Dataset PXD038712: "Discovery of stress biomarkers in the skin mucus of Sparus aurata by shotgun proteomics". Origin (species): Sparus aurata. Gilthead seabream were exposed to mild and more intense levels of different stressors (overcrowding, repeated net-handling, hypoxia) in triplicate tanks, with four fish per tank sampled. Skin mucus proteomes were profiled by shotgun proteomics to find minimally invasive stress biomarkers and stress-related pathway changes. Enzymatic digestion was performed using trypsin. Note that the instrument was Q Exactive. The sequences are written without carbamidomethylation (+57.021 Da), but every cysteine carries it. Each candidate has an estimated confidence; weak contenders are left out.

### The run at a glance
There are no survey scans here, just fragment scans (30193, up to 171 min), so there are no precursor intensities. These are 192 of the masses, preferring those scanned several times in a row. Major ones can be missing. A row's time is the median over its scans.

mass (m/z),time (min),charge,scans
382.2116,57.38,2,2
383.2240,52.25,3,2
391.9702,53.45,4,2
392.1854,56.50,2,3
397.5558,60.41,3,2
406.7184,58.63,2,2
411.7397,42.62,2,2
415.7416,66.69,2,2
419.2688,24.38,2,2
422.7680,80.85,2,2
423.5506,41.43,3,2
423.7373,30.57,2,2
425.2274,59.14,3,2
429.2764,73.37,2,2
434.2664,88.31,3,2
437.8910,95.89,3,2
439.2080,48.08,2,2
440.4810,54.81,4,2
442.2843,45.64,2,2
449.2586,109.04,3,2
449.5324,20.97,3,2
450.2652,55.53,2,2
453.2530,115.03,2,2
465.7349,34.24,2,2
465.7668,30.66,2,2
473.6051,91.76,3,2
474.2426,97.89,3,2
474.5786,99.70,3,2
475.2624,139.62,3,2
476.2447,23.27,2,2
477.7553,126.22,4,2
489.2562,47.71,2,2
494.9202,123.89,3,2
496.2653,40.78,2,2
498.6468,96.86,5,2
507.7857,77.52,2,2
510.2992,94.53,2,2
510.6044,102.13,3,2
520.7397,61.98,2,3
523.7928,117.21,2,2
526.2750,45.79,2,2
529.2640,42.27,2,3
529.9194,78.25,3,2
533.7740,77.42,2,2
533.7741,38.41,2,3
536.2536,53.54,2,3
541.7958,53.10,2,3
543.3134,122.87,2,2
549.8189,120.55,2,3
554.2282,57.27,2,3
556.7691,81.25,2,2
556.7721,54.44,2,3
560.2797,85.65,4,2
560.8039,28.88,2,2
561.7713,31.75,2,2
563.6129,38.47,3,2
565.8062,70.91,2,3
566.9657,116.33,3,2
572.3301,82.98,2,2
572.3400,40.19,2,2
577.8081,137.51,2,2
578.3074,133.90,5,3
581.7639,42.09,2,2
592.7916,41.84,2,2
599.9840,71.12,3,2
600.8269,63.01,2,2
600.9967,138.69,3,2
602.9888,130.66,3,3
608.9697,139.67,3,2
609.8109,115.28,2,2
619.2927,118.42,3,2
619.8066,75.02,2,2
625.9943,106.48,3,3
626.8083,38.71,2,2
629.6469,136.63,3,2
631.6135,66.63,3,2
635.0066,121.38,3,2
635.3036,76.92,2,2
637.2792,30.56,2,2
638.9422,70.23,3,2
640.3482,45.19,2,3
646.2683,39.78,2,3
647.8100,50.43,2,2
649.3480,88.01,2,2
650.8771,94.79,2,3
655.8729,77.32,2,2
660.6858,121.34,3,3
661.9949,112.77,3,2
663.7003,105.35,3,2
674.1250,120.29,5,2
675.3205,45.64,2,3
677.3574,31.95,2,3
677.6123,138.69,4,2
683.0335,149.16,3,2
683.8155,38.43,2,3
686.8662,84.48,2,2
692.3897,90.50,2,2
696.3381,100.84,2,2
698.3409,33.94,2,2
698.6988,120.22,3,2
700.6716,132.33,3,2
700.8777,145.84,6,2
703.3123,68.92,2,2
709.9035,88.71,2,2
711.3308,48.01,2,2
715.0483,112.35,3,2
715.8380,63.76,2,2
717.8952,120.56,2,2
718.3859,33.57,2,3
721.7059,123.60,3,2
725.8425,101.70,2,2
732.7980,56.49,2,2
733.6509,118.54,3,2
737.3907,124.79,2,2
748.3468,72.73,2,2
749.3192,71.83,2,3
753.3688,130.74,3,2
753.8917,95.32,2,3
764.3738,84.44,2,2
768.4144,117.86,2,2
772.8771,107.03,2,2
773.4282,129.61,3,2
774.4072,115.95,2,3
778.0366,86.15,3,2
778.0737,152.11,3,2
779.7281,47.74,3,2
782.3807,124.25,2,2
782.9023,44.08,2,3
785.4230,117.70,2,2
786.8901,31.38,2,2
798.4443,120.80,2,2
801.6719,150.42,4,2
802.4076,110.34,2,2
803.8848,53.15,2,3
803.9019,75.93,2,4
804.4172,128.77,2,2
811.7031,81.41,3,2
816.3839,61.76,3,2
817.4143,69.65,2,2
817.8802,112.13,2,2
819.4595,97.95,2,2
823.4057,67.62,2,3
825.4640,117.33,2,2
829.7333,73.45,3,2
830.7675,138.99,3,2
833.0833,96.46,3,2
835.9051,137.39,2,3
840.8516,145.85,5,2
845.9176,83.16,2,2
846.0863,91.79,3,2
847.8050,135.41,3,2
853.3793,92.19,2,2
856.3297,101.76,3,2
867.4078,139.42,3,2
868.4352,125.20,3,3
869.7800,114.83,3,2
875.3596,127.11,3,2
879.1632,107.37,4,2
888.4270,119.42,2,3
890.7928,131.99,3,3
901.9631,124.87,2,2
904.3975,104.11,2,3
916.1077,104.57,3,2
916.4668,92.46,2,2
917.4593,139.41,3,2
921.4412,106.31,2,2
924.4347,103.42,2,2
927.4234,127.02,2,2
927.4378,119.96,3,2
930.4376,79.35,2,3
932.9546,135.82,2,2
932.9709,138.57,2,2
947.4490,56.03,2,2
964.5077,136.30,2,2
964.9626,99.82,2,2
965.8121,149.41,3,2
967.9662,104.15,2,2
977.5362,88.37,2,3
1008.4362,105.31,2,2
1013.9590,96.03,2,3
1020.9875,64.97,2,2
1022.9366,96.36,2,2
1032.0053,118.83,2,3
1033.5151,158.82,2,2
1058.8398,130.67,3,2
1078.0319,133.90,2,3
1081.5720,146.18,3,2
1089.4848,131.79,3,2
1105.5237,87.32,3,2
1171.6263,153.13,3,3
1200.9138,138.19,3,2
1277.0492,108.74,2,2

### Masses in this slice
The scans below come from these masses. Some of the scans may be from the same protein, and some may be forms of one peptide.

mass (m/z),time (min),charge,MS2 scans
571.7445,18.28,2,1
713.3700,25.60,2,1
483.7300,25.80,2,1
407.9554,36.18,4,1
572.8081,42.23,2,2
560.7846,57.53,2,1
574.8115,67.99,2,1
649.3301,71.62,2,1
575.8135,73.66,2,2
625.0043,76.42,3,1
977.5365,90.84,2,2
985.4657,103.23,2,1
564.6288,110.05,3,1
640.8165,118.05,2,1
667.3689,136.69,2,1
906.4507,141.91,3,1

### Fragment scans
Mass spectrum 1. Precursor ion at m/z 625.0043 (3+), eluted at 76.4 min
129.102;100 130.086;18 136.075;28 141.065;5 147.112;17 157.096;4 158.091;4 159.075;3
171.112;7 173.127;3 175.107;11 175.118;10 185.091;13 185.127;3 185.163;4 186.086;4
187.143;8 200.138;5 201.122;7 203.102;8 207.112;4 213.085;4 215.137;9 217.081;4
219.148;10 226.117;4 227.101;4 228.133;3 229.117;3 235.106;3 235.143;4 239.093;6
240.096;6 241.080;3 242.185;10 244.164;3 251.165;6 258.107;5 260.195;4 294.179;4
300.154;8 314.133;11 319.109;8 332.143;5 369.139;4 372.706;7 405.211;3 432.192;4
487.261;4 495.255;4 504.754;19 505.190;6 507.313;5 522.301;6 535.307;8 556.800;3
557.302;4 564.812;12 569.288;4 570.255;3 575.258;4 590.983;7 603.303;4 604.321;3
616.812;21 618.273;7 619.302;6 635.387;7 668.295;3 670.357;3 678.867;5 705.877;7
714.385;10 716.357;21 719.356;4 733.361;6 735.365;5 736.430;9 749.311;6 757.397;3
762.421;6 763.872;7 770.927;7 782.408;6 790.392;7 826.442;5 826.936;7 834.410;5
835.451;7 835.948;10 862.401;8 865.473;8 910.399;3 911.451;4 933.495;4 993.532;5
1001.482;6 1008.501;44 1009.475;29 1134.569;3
Peptide call: TTELAIDIRDNELRGR via the M+1 peak
Assignment confidence: fairly high, 90%
Protein: Scinderin like a (scinla, A0A671V0U3)
Peak identities: y1 = 175.118 | y4++ = 251.165 | y6++ = 372.706 | y9++ = 564.812 | y11++ = 678.867 | y12++ = 714.385 | y13++ = 770.927 | y14++ = 835.451 | y14+++ = 557.302 | y15+++ = 590.983 | b2 = 203.102 | b3 = 332.143 | y1-NH3 = 158.091 | y11-NH3++ = 670.357 | y12-NH3++ = 705.877 | y14-H2O++ = 826.442 | y14-NH3++ = 826.936 | b2-H2O = 185.091 | b3-H2O = 314.133 | a2 = 175.107 | y14++ iso1 = 835.948

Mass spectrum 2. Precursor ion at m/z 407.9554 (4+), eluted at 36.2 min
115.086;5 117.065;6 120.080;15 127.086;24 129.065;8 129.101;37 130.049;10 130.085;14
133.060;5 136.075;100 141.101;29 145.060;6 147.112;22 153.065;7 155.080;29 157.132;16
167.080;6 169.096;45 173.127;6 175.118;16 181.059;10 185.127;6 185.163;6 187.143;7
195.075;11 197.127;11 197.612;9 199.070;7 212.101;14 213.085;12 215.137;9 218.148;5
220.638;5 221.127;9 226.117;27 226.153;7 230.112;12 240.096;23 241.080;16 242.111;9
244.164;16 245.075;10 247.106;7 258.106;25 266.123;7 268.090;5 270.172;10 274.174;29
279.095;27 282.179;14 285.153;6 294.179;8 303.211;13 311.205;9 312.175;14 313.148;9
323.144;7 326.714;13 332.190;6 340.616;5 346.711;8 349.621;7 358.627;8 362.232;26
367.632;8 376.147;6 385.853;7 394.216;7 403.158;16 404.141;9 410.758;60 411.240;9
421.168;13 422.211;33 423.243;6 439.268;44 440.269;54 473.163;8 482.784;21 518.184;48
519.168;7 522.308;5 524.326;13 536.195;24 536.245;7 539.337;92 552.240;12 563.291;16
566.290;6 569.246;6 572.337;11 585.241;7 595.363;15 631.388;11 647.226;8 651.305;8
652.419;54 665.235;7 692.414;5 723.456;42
Peptide call: QEYDESGPAIVHRK
Assignment confidence: high, 99%
Protein: Actin, non-muscle 6.2 (LOC115581364, A0A671UDE5)
Peak identities: y1 = 147.112 | y2 = 303.211 | y3 = 440.269 | y3++ = 220.638 | y4 = 539.337 | y4++ = 270.172 | y5 = 652.419 | y5++ = 326.714 | y5+++ = 218.148 | y6 = 723.456 | y6++ = 362.232 | y7++ = 410.758 | y7+++ = 274.174 | y8++ = 439.268 | y9++ = 482.784 | b2 = 258.106 | b3 = 421.168 | b4 = 536.195 | b5 = 665.235 | y1-H2O = 129.101 | y1-NH3 = 130.085 | y3-NH3 = 423.243 | y4-NH3 = 522.308 | b2-H2O = 240.096 | b2-NH3 = 241.080 | b3-H2O = 403.158 | b3-NH3 = 404.141 | b4-H2O = 518.184 | b4-NH3 = 519.168 | b5-H2O = 647.226 | a2 = 230.112 | internal SG-CO = 117.065 | internal GP-CO = 127.086 | internal PA-CO = 141.101 | internal SG = 145.060 | internal GP = 155.080 | internal AI-CO = 157.132 | internal PA = 169.096 | internal AI = 185.127 | internal GPA = 226.117 | internal SGP = 242.111 | internal DE = 245.075 | internal YD = 279.095 | internal PAI = 282.179 | internal SGPA = 313.148 | Y immonium = 136.075

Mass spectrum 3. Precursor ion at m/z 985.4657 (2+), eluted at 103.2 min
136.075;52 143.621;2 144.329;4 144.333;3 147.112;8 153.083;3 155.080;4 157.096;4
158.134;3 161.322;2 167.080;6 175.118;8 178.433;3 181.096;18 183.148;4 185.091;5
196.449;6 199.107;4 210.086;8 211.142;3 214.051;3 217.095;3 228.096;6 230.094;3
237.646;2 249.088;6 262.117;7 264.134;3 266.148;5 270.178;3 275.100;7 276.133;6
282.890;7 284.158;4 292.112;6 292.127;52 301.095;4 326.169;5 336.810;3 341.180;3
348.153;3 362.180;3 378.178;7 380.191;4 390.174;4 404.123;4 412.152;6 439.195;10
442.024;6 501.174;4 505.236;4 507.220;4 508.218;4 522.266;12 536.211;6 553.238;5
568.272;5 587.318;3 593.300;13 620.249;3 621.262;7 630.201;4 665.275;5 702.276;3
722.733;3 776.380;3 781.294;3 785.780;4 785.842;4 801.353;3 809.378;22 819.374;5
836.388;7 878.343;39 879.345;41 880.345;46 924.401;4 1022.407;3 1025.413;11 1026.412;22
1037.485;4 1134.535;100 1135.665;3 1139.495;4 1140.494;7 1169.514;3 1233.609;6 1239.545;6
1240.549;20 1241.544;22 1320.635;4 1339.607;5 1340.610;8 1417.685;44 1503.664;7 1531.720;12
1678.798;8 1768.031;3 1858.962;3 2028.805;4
Peptide call: YQFNPSVPLDSEAPSYR
Assignment confidence: high, 99%
Protein: Interferon-induced protein 44-like (LOC115591089, A0A671V4W5)
Peak identities: y1 = 175.118 | y4 = 522.266 | y5 = 593.300 | y7 = 809.378 | y8 = 924.401 | y9 = 1037.485 | y10 = 1134.535 | y11 = 1233.609 | y12 = 1320.635 | y13 = 1417.685 | y14 = 1531.720 | y15 = 1678.798 | b2 = 292.127 | b3 = 439.195 | b4 = 553.238 | b7 = 836.388 | y4-NH3 = 505.236 | b2-NH3 = 275.100 | b4-NH3 = 536.211 | a2 = 264.134 | internal PS-CO = 157.096 | internal PS-H2O = 167.080 | internal PL-CO = 183.148 | internal PS = 185.091 | internal PL = 211.142 | internal FN = 262.117 | internal PSV-H2O = 266.148 | internal QF = 276.133 | internal PSV = 284.158 | internal PLD = 326.169 | internal PSY = 348.153 | internal QFN = 390.174 | Y immonium = 136.075
Looks chimeric with: GCTM(+15.99)YVTLFPCNECAK, charge 2, m/z 983.91; its peaks: y1 = 147.112 | y3 = 378.178 | y4 = 507.220 | y5 = 621.262 | y6 = 781.294 | y7 = 878.343 | y8 = 1025.413 | y10 = 1239.545

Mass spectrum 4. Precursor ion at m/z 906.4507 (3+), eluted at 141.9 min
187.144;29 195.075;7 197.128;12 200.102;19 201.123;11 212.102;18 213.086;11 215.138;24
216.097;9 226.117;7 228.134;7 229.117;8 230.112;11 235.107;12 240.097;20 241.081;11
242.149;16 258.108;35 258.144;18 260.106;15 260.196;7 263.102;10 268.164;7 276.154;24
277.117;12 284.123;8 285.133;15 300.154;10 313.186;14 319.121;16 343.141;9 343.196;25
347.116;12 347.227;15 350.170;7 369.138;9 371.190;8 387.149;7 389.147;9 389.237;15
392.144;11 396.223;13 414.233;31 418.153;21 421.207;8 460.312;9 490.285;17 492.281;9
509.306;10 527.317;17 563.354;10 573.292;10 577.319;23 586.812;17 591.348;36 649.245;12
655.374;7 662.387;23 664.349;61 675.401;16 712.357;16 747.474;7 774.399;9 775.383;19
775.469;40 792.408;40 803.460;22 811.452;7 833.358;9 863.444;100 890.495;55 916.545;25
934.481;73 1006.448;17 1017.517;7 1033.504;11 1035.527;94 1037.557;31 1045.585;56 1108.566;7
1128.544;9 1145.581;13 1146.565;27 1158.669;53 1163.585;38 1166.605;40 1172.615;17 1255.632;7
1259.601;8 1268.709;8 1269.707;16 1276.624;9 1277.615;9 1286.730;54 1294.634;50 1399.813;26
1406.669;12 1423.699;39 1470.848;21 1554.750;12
Peptide call: KLSYVALDFEQEMQTAAQSSTLEK
Assignment confidence: high, 99%
Protein: Actin, non-muscle 6.2 (LOC115581364, A0A671UDE5)
Peak identities: y2 = 276.154 | y3 = 389.237 | y4 = 490.285 | y5 = 577.319 | y6 = 664.349 | y7 = 792.408 | y8 = 863.444 | y9 = 934.481 | y10 = 1035.527 | y11 = 1163.585 | y12 = 1294.634 | b4 = 492.281 | b5 = 591.348 | b6 = 662.387 | b7 = 775.469 | b8 = 890.495 | b9 = 1037.557 | b10 = 1166.605 | b12 = 1423.699 | b12++ = 712.357 | b13 = 1554.750 | y2-H2O = 258.144 | y7-H2O = 774.399 | y7-NH3 = 775.383 | y10-H2O = 1017.517 | y11-H2O = 1145.581 | y11-NH3 = 1146.565 | y11-H2O++ = 573.292 | y12-H2O = 1276.624 | b12-NH3 = 1406.669 | a5 = 563.354 | a7 = 747.474 | internal TL-CO = 187.144 | internal TL-H2O = 197.128 | internal AQ = 200.102 | internal LS = 201.123 | internal QT-H2O = 212.102 | internal TL = 215.138 | internal QS = 216.097 | internal LD = 229.117 | internal QT = 230.112 | internal DF-CO = 235.107 | internal EQ-H2O = 240.097 | internal EQ = 258.108 | internal MQ = 260.106 | internal DF = 263.102 | internal FE = 277.117 | internal ALD = 300.154 | internal SYV = 350.170 | internal EQE-H2O = 369.138 | internal EQE = 387.149 | internal QEM = 389.147 | internal DFE = 392.144 | internal SYVA = 421.207

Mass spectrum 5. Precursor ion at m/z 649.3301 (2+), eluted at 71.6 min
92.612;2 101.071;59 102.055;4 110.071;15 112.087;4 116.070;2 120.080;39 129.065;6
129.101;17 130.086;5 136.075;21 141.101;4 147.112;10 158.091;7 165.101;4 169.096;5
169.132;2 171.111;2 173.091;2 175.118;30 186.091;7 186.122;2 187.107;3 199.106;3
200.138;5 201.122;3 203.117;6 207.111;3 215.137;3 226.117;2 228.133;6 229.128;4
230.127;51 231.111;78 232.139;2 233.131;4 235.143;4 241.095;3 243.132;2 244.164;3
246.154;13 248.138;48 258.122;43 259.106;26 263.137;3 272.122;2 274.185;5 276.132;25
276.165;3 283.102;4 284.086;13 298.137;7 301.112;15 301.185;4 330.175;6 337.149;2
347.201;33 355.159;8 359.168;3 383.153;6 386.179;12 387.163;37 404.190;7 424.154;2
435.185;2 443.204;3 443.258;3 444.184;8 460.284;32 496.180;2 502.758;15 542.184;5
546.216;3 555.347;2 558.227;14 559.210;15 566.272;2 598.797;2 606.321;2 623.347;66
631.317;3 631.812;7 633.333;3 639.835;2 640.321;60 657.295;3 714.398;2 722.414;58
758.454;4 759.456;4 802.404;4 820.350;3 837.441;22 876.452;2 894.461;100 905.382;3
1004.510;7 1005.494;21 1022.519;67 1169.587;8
Peptide call: QFQGDVYLTAR
Assignment confidence: high, 99%
Protein: carbonyl reductase (NADPH) (K7P680)
Peak identities: y1 = 175.118 | y2 = 246.154 | y3 = 347.201 | y4 = 460.284 | y5 = 623.347 | y6 = 722.414 | y7 = 837.441 | y8 = 894.461 | y9 = 1022.519 | y10 = 1169.587 | b2 = 276.132 | b3 = 404.190 | y1-NH3 = 158.091 | y2-NH3 = 229.128 | y3-NH3 = 330.175 | y4-NH3 = 443.258 | y5-NH3 = 606.321 | y8-H2O = 876.452 | y9-H2O = 1004.510 | y9-NH3 = 1005.494 | y9-H2O++ = 502.758 | b2-H2O = 258.122 | b2-NH3 = 259.106 | b3-H2O = 386.179 | b3-NH3 = 387.163 | b4-H2O = 443.204 | b4-NH3 = 444.184 | b5-H2O = 558.227 | b5-NH3 = 559.210 | b6-H2O = 657.295 | b7-H2O = 820.350 | a1 = 101.071 | a2 = 248.138 | prec-H2O++ = 640.321 | internal TA = 173.091 | internal LT = 215.137 | internal VY-CO = 235.143 | internal VY = 263.137 | internal GDV = 272.122 | internal QGD = 301.112 | internal GDVY = 435.185 | R-NH3 immonium = 112.087 | F immonium = 120.080 | Y immonium = 136.075

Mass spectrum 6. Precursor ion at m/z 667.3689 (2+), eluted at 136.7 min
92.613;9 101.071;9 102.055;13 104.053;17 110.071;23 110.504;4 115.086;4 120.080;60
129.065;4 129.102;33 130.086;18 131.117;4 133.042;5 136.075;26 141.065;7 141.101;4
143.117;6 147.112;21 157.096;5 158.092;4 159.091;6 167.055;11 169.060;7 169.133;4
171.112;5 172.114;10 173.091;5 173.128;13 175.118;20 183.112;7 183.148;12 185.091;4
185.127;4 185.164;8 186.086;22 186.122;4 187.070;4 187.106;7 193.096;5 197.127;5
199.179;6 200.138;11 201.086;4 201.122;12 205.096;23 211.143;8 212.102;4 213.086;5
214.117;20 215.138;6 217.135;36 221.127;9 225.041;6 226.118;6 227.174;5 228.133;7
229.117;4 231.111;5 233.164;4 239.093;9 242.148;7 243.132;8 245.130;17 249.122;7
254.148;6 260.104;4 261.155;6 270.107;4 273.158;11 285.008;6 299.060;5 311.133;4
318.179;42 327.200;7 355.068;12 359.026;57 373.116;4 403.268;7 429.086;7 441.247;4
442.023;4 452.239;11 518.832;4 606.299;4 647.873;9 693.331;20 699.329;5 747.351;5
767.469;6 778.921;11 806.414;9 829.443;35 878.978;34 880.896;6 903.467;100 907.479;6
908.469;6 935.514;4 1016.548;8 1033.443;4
Peptide call: FGLLPLSMSNVR
Assignment confidence: high, 99%
Protein: Conserved oligomeric Golgi complex subunit 1 (COG1, A0A671UI04)
Peak identities: y1 = 175.118 | y5 = 606.299 | y6 = 693.331 | y7 = 806.414 | y8 = 903.467 | y8++ = 452.239 | y9 = 1016.548 | b2 = 205.096 | b3 = 318.179 | y1-NH3 = 158.092 | M immonium = 104.053 | F immonium = 120.080

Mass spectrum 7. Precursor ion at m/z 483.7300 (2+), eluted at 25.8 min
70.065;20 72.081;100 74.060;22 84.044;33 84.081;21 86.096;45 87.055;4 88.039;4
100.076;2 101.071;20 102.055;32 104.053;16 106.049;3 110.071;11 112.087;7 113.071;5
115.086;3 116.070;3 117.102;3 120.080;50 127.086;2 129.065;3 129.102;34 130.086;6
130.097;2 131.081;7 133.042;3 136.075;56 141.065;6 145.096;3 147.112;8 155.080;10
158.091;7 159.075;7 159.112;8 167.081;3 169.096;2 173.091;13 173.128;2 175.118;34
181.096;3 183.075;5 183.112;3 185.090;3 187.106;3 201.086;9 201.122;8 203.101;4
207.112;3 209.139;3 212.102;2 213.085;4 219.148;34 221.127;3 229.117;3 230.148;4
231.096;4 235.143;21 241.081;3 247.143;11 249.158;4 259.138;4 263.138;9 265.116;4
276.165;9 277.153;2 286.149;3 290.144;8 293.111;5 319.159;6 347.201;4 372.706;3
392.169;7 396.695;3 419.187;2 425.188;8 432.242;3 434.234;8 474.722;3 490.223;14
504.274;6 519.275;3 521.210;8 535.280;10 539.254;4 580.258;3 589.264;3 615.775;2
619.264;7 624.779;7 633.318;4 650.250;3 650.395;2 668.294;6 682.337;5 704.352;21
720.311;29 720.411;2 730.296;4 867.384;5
Peptide call: VFTEAEDR
Assignment confidence: high, 99%
Protein: Phospholipase A2-activating protein (PLAA, A0A671YXC1)
Peak identities: y1 = 175.118 | y2 = 290.144 | y3 = 419.187 | y4 = 490.223 | y5 = 619.264 | y6 = 720.311 | y7 = 867.384 | b2 = 247.143 | y1-NH3 = 158.091 | y7-H2O++ = 425.188 | a2 = 219.148 | prec-H2O++ = 474.722 | V immonium = 72.081 | T immonium = 74.060 | E-H2O immonium = 84.044 | D immonium = 88.039 | E immonium = 102.055 | R-NH3 immonium = 112.087 | F immonium = 120.080

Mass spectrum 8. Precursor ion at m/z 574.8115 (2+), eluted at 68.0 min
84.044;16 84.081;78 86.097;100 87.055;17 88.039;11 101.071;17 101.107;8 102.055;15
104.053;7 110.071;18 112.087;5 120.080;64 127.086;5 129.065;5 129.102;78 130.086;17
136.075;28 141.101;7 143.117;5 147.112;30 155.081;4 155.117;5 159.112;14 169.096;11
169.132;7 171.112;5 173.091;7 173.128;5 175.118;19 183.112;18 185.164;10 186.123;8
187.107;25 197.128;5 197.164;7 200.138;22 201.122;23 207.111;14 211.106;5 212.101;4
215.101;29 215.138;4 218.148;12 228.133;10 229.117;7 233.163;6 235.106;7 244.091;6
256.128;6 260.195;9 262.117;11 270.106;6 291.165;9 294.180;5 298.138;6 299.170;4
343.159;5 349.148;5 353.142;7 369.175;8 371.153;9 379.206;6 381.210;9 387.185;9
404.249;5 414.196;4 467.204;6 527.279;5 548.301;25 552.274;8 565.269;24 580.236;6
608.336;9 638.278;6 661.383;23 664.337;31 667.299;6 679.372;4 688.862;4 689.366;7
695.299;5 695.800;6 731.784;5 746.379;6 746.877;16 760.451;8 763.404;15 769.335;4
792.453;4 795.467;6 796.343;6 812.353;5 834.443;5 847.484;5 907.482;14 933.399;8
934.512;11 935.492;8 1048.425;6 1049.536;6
Peptide call: VDSSVLGSLGSK
Assignment confidence: high, 99%
Protein: Nuclear pore complex protein Nup50 (NUP50, A0A671WIP0)
Peak identities: y1 = 147.112 | y3 = 291.165 | y4 = 404.249 | y6 = 548.301 | y7 = 661.383 | y8 = 760.451 | y9 = 847.484 | y10 = 934.512 | y11 = 1049.536 | b2 = 215.101 | y1-H2O = 129.102 | y1-NH3 = 130.086 | b4-H2O = 371.153 | a2 = 187.107 | K-NH3 immonium = 84.081 | L/I immonium = 86.097 | D immonium = 88.039 | K immonium = 101.107
Looks chimeric with: VDTAVVGEFGR, charge 2, m/z 575.30; its peaks: y1 = 175.118 | y3 = 379.206 | b4 = 387.185 | y5 = 565.269 | y6 = 664.337 | y7 = 763.404 | y8 = 834.443 | y9 = 935.492

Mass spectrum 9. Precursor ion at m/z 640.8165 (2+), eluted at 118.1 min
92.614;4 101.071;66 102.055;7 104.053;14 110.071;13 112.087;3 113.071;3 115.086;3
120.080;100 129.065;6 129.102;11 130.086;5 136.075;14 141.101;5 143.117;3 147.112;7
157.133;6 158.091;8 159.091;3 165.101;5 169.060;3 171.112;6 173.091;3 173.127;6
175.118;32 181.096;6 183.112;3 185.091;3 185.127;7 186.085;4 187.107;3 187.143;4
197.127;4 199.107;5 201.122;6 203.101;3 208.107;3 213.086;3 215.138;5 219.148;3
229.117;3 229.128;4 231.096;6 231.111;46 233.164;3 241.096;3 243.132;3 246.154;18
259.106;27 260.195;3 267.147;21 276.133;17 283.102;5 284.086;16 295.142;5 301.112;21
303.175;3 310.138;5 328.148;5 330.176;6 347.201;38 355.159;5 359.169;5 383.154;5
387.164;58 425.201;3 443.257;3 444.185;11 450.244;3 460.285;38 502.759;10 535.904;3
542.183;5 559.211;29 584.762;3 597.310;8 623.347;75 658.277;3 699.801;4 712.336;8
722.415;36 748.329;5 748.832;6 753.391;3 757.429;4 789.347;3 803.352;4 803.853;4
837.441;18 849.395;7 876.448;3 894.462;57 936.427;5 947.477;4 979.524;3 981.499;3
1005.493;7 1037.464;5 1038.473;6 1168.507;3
Relative to scan 5, this peptide measures about 17.03 Da lighter. Recurring here: that scan's y1, y2, y3, y4, y5, y6, y7 and y8. Shifted by that mass: scan 5's b2 to 259.106, b3 to 387.164.
Peptide call: (-17.03)-QFQGDVYLTAR
Assignment confidence: high, 99%
Protein: carbonyl reductase (NADPH) (K7P680)
Peak identities: y1 = 175.118 | y2 = 246.154 | y3 = 347.201 | y4 = 460.285 | y5 = 623.347 | y6 = 722.415 | y7 = 837.441 | y8 = 894.462 | b2 = 259.106 | b3 = 387.164 | b4 = 444.185 | b5 = 559.211 | b6 = 658.277 | y1-NH3 = 158.091 | y2-NH3 = 229.128 | y3-NH3 = 330.176 | y4-NH3 = 443.257 | y5-H2O++ = 303.175 | y8-H2O = 876.448 | y9-NH3 = 1005.493 | y9-H2O++ = 502.759 | b2-H2O = 241.096 | b5-NH3 = 542.183 | a2 = 231.111 | a3 = 359.169 | internal TA = 173.091 | internal QG = 186.085 | internal LT-CO = 187.143 | internal LT-H2O = 197.127 | internal LT = 215.138 | internal FQ = 276.133 | internal QGD = 301.112 | Q immonium = 101.071 | R-NH3 immonium = 112.087 | F immonium = 120.080 | Y immonium = 136.075

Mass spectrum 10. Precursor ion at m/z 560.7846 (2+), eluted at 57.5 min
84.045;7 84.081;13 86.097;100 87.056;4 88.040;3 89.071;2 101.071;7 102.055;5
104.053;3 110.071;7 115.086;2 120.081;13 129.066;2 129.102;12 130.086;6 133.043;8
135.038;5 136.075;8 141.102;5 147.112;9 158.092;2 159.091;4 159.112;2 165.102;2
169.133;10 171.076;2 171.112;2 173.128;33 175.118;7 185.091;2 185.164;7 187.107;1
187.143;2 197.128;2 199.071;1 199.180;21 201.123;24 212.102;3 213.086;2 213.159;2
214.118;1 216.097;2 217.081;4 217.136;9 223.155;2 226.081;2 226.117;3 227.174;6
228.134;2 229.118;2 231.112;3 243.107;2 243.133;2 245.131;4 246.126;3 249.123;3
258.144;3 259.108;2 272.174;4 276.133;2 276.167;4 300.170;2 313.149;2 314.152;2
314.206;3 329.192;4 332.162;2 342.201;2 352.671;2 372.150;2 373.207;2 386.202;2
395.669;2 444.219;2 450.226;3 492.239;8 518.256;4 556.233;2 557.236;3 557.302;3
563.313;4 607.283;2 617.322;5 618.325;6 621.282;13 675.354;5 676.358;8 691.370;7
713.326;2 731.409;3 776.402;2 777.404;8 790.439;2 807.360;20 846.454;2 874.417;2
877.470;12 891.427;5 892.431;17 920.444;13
Peptide call: TVIWESETR
Assignment confidence: high, 99%
Protein: Interferon-induced protein 44-like (LOC115591089, A0A671V4W5)
Peak identities: y1 = 175.118 | y2 = 276.167 | y4 = 492.239 | y5 = 621.282 | y6 = 807.360 | y7 = 920.444 | b2 = 201.123 | b3 = 314.206 | y1-NH3 = 158.092 | y6-NH3++ = 395.669 | a2 = 173.128 | E-H2O immonium = 84.045 | L/I immonium = 86.097 | E immonium = 102.055 | W immonium = 159.091
Looks chimeric with: LMSVQLSTSR, charge 2, m/z 561.30; its peaks: b2 = 245.131 | b3 = 332.162 | y4 = 450.226 | y5 = 563.313 | y6 = 691.370 | y7 = 790.439 | y8 = 877.470

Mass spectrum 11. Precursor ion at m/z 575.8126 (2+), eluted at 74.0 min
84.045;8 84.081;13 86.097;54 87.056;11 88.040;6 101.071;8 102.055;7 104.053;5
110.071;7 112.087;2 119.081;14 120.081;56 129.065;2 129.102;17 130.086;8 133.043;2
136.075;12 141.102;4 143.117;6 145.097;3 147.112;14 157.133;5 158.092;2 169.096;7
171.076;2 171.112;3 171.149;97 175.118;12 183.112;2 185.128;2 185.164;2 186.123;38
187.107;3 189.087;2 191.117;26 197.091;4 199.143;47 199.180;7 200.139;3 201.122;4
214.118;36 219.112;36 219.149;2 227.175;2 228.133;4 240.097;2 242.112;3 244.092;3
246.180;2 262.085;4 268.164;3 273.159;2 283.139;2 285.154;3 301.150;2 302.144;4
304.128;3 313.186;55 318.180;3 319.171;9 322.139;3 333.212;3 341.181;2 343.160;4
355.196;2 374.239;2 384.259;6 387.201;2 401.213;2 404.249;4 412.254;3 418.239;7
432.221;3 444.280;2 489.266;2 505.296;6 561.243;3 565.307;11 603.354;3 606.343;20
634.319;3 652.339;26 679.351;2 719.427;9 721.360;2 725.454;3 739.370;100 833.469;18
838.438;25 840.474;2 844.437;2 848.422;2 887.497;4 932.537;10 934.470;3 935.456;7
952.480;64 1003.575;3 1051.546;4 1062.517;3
Peptide call: VVNVSSFVGSR
Assignment confidence: high, 99%
Protein: carbonyl reductase (NADPH) (K7P680)
Peak identities: y1 = 175.118 | y3 = 319.171 | y4 = 418.239 | y5 = 565.307 | y6 = 652.339 | y7 = 739.370 | y8 = 838.438 | y9 = 952.480 | y10 = 1051.546 | b2 = 199.143 | b3 = 313.186 | b4 = 412.254 | y1-NH3 = 158.092 | y3-NH3 = 302.144 | y4-NH3 = 401.213 | y7-H2O = 721.360 | y9-H2O = 934.470 | y9-NH3 = 935.456 | a2 = 171.149 | a4 = 384.259 | internal VS-H2O = 169.096 | internal VN-CO = 186.123 | internal VS = 187.107 | internal VN = 214.118 | internal NVS-H2O = 283.139 | internal NVS = 301.150 | internal SSF-H2O = 304.128 | internal SSF = 322.139 | N immonium = 87.056 | R-NH3 immonium = 112.087 | F immonium = 120.081

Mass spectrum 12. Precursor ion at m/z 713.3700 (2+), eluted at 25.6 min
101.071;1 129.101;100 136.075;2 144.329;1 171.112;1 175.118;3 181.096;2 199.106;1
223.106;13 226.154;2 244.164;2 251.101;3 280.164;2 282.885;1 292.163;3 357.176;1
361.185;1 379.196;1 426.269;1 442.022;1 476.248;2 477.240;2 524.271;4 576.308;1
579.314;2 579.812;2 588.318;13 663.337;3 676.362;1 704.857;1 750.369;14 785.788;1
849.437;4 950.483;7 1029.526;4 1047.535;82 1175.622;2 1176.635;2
Peptide call: SYKPTVSSVSQSR
Assignment confidence: high, 99%
Protein: Interferon-induced protein 44-like (LOC115591089, A0A671V4W5)
Peak identities: y1 = 175.118 | y4 = 477.240 | y5 = 576.308 | y6 = 663.337 | y7 = 750.369 | y8 = 849.437 | y9 = 950.483 | y10 = 1047.535 | y10++ = 524.271 | y11 = 1175.622 | y11++ = 588.318 | b2 = 251.101 | b3 = 379.196 | b4 = 476.248 | b6 = 676.362 | y10-H2O = 1029.526 | y11-H2O++ = 579.314 | b3-H2O = 361.185 | a2 = 223.106 | prec-NH3++ = 704.857 | internal PT-CO = 171.112 | internal PT-H2O = 181.096 | internal PT = 199.106 | internal KP = 226.154 | internal YK = 292.163 | internal KPTV = 426.269 | Q immonium = 101.071 | Y immonium = 136.075 | y11-H2O++ iso1 = 579.812 | y11 iso1 = 1176.635

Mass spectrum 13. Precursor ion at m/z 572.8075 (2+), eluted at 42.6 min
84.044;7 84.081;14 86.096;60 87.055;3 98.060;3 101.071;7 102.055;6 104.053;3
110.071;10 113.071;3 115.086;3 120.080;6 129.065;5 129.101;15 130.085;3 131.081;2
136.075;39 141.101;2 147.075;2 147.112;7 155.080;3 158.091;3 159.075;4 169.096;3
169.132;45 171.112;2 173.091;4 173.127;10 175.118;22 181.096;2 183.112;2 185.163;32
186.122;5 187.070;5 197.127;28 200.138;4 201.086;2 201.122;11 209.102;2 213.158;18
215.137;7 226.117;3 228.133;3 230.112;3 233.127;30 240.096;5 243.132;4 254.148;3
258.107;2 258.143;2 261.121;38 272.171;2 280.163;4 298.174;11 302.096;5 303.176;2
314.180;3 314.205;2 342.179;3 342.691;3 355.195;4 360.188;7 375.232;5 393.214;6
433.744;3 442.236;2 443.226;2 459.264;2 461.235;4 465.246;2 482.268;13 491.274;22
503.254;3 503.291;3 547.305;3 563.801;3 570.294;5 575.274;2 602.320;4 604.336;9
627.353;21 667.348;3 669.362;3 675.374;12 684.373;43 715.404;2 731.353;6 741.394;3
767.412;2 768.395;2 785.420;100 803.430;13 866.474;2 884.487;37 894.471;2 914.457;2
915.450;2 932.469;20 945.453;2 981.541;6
Peptide call: YPVTGPANAVR
Assignment confidence: high, 99%
Protein: Interferon-induced protein 44-like (LOC115591089, A0A671V4W5)
Peak identities: y1 = 175.118 | y4 = 459.264 | y6 = 627.353 | y6++ = 314.180 | y7 = 684.373 | y7++ = 342.691 | y8 = 785.420 | y8++ = 393.214 | y9 = 884.487 | y10 = 981.541 | y10++ = 491.274 | b2 = 261.121 | b3 = 360.188 | b4 = 461.235 | y1-NH3 = 158.091 | y4-NH3 = 442.236 | y7-NH3 = 667.348 | y8-H2O = 767.412 | y8-NH3 = 768.395 | y9-H2O = 866.474 | y9-H2O++ = 433.744 | y10-H2O++ = 482.268 | b3-H2O = 342.179 | b4-H2O = 443.226 | a2 = 233.127 | prec-H2O++ = 563.801 | internal TG-CO = 131.081 | internal PA-CO = 141.101 | internal GP = 155.080 | internal TG = 159.075 | internal PA = 169.096 | internal PV-CO = 169.132 | internal AV = 171.112 | internal VT-CO = 173.127 | internal VT-H2O = 183.112 | internal PV = 197.127 | internal VT = 201.122 | internal GPA = 226.117 | internal VTG = 258.143 | internal PVT-H2O = 280.163 | internal PVT = 298.174 | internal PVTG = 355.195 | N immonium = 87.055 | Y immonium = 136.075

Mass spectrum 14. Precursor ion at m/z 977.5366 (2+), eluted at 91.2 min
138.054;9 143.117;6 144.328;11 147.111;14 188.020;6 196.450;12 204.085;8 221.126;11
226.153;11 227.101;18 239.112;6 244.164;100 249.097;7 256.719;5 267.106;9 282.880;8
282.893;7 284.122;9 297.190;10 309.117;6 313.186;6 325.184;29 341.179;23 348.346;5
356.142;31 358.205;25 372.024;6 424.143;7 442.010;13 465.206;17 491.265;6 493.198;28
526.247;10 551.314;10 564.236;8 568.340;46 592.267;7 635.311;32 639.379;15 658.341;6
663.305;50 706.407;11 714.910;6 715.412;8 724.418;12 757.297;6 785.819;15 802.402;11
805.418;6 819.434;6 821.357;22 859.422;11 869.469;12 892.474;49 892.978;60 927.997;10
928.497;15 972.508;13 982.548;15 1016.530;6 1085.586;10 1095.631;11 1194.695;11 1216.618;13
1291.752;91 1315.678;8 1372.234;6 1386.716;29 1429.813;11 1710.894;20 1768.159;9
Peptide call: VAPEEHPVLLTEAPLNPK
Assignment confidence: high, 99%
Protein: Actin, non-muscle 6.2 (LOC115581364, A0A671UDE5)
Peak identities: y1 = 147.111 | y2 = 244.164 | y3 = 358.205 | y5 = 568.340 | y6 = 639.379 | y8 = 869.469 | y9 = 982.548 | y10 = 1095.631 | y11 = 1194.695 | y12 = 1291.752 | y13++ = 714.910 | y16++ = 892.474 | y17++ = 927.997 | b5 = 526.247 | b6 = 663.305 | b8 = 859.422 | b9 = 972.508 | b10 = 1085.586 | b12 = 1315.678 | b12++ = 658.341 | b13 = 1386.716 | b16 = 1710.894 | y2-H2O = 226.153 | y3-NH3 = 341.179 | y5-NH3 = 551.314 | a2 = 143.117 | a6 = 635.311 | internal PE = 227.101 | internal EH-CO = 239.112 | internal EH-H2O = 249.097 | internal EH = 267.106 | internal PLN = 325.184 | internal PEE = 356.142 | internal PEEH = 493.198 | y13++ iso1 = 715.412 | y16++ iso1 = 892.978 | y17++ iso1 = 928.497

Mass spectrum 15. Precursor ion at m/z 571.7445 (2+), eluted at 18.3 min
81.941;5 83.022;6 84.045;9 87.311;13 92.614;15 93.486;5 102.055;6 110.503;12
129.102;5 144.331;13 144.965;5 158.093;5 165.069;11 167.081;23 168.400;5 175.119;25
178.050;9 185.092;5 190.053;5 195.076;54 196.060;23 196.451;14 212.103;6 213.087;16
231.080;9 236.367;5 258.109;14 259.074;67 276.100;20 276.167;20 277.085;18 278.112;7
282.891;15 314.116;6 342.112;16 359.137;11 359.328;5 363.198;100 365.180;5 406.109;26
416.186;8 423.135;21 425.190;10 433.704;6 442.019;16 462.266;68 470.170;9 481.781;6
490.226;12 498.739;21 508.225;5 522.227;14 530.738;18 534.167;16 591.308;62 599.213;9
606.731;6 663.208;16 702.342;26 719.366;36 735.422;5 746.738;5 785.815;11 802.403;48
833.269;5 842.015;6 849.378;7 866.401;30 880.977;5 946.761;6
Peptide call: EM(+15.99)M(+15.99)QEVSTR
Assignment confidence: high, 99%
Protein: Interferon-induced protein 44-like (LOC115591089, A0A671V4W5)
Peak identities: y1 = 175.119 | y2 = 276.167 | y3 = 363.198 | y4 = 462.266 | y5 = 591.308 | y6 = 719.366 | y7 = 866.401 | y7++ = 433.704 | b2 = 277.085 | y1-NH3 = 158.093 | y6-NH3 = 702.342 | y7-CH4SO = 802.403 | y7-NH3 = 849.378 | y7-NH3++ = 425.190 | b2-CH4SO = 213.087 | b2-H2O = 259.074 | b3-H2O = 406.109 | b4-H2O = 534.167 | b5-H2O = 663.208 | a1 = 102.055 | internal QE = 258.109 | internal M(+15.99)Q = 276.100 | internal M(+15.99)M(+15.99)Q = 423.135 | E-H2O immonium = 84.045

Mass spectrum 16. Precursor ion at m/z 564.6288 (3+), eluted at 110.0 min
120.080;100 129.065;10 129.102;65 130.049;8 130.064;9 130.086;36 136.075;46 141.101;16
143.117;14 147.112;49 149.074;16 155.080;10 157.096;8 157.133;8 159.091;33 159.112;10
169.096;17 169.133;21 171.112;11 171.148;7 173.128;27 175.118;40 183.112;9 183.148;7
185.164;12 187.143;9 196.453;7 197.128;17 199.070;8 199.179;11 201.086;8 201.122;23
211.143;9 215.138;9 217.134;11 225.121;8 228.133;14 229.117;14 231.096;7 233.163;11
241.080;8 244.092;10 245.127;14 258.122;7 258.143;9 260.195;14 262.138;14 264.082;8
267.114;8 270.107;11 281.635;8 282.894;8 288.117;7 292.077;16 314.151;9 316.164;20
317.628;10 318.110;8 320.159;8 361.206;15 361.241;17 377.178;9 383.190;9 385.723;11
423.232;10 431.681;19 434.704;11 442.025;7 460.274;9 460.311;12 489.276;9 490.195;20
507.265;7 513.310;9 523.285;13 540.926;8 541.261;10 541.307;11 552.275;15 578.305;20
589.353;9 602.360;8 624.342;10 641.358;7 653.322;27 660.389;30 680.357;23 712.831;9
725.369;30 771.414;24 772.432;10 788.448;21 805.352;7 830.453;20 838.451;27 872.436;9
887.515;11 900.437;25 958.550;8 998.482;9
Peptide call: MADTAPFAVQAEVTLK
Assignment confidence: high, 99%
Protein: carbonyl reductase (NADPH) (K7P680)
Peak identities: y1 = 147.112 | y2 = 260.195 | y3 = 361.241 | y4 = 460.311 | y5 = 589.353 | y6 = 660.389 | y7 = 788.448 | y8 = 887.515 | y9 = 958.550 | b3 = 318.110 | b5 = 490.195 | b8 = 805.352 | y1-H2O = 129.102 | y1-NH3 = 130.086 | y7-NH3 = 771.414 | y7-H2O++ = 385.723 | internal ADT-H2O = 270.107 | internal ADT = 288.117 | internal APF = 316.164 | F immonium = 120.080

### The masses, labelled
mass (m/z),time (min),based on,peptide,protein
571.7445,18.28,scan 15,EM(+15.99)M(+15.99)QEVSTR,Interferon-induced protein 44-like (A0A671V4W5)
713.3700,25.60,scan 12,SYKPTVSSVSQSR,Interferon-induced protein 44-like (A0A671V4W5)
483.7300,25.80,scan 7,VFTEAEDR,PLAA
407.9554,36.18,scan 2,QEYDESGPAIVHRK,"Actin, non-muscle 6.2 (A0A671UDE5)"
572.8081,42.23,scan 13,YPVTGPANAVR,Interferon-induced protein 44-like (A0A671V4W5)
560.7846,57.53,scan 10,TVIWESETR,Interferon-induced protein 44-like (A0A671V4W5)
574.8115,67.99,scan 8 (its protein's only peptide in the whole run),VDSSVLGSLGSK,NUP50 (rests on one peptide)
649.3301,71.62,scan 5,QFQGDVYLTAR,carbonyl reductase (NADPH) (K7P680)
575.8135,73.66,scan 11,VVNVSSFVGSR,carbonyl reductase (NADPH) (K7P680)
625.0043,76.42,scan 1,TTELAIDIRDNELRGR via the M+1 peak,scinla
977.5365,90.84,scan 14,VAPEEHPVLLTEAPLNPK,"Actin, non-muscle 6.2 (A0A671UDE5)"
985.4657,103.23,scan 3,YQFNPSVPLDSEAPSYR,Interferon-induced protein 44-like (A0A671V4W5)
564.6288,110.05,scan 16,MADTAPFAVQAEVTLK,carbonyl reductase (NADPH) (K7P680)
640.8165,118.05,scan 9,(-17.03)-QFQGDVYLTAR,carbonyl reductase (NADPH) (K7P680)
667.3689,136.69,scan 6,FGLLPLSMSNVR,COG1
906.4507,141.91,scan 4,KLSYVALDFEQEMQTAAQSSTLEK,"Actin, non-muscle 6.2 (A0A671UDE5)"

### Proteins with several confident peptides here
- Scans 2, 4 and 14: 3 peptides of Actin, non-muscle 6.2 (LOC115581364, A0A671UDE5). These scans cover residues 96-113, 215-238 and 360-373 of its 408 residues.
- Scans 3, 10, 12, 13 and 15: 5 peptides of Interferon-induced protein 44-like (LOC115591089, A0A671V4W5). These scans cover residues 200-210, 275-283, 292-304, 396-412 and 487-495 of its 552 residues.
- Scans 5, 9, 11 and 16: 3 peptides of carbonyl reductase (NADPH) (K7P680). These scans cover residues 26-36, 95-110 and 133-143 of its 275 residues.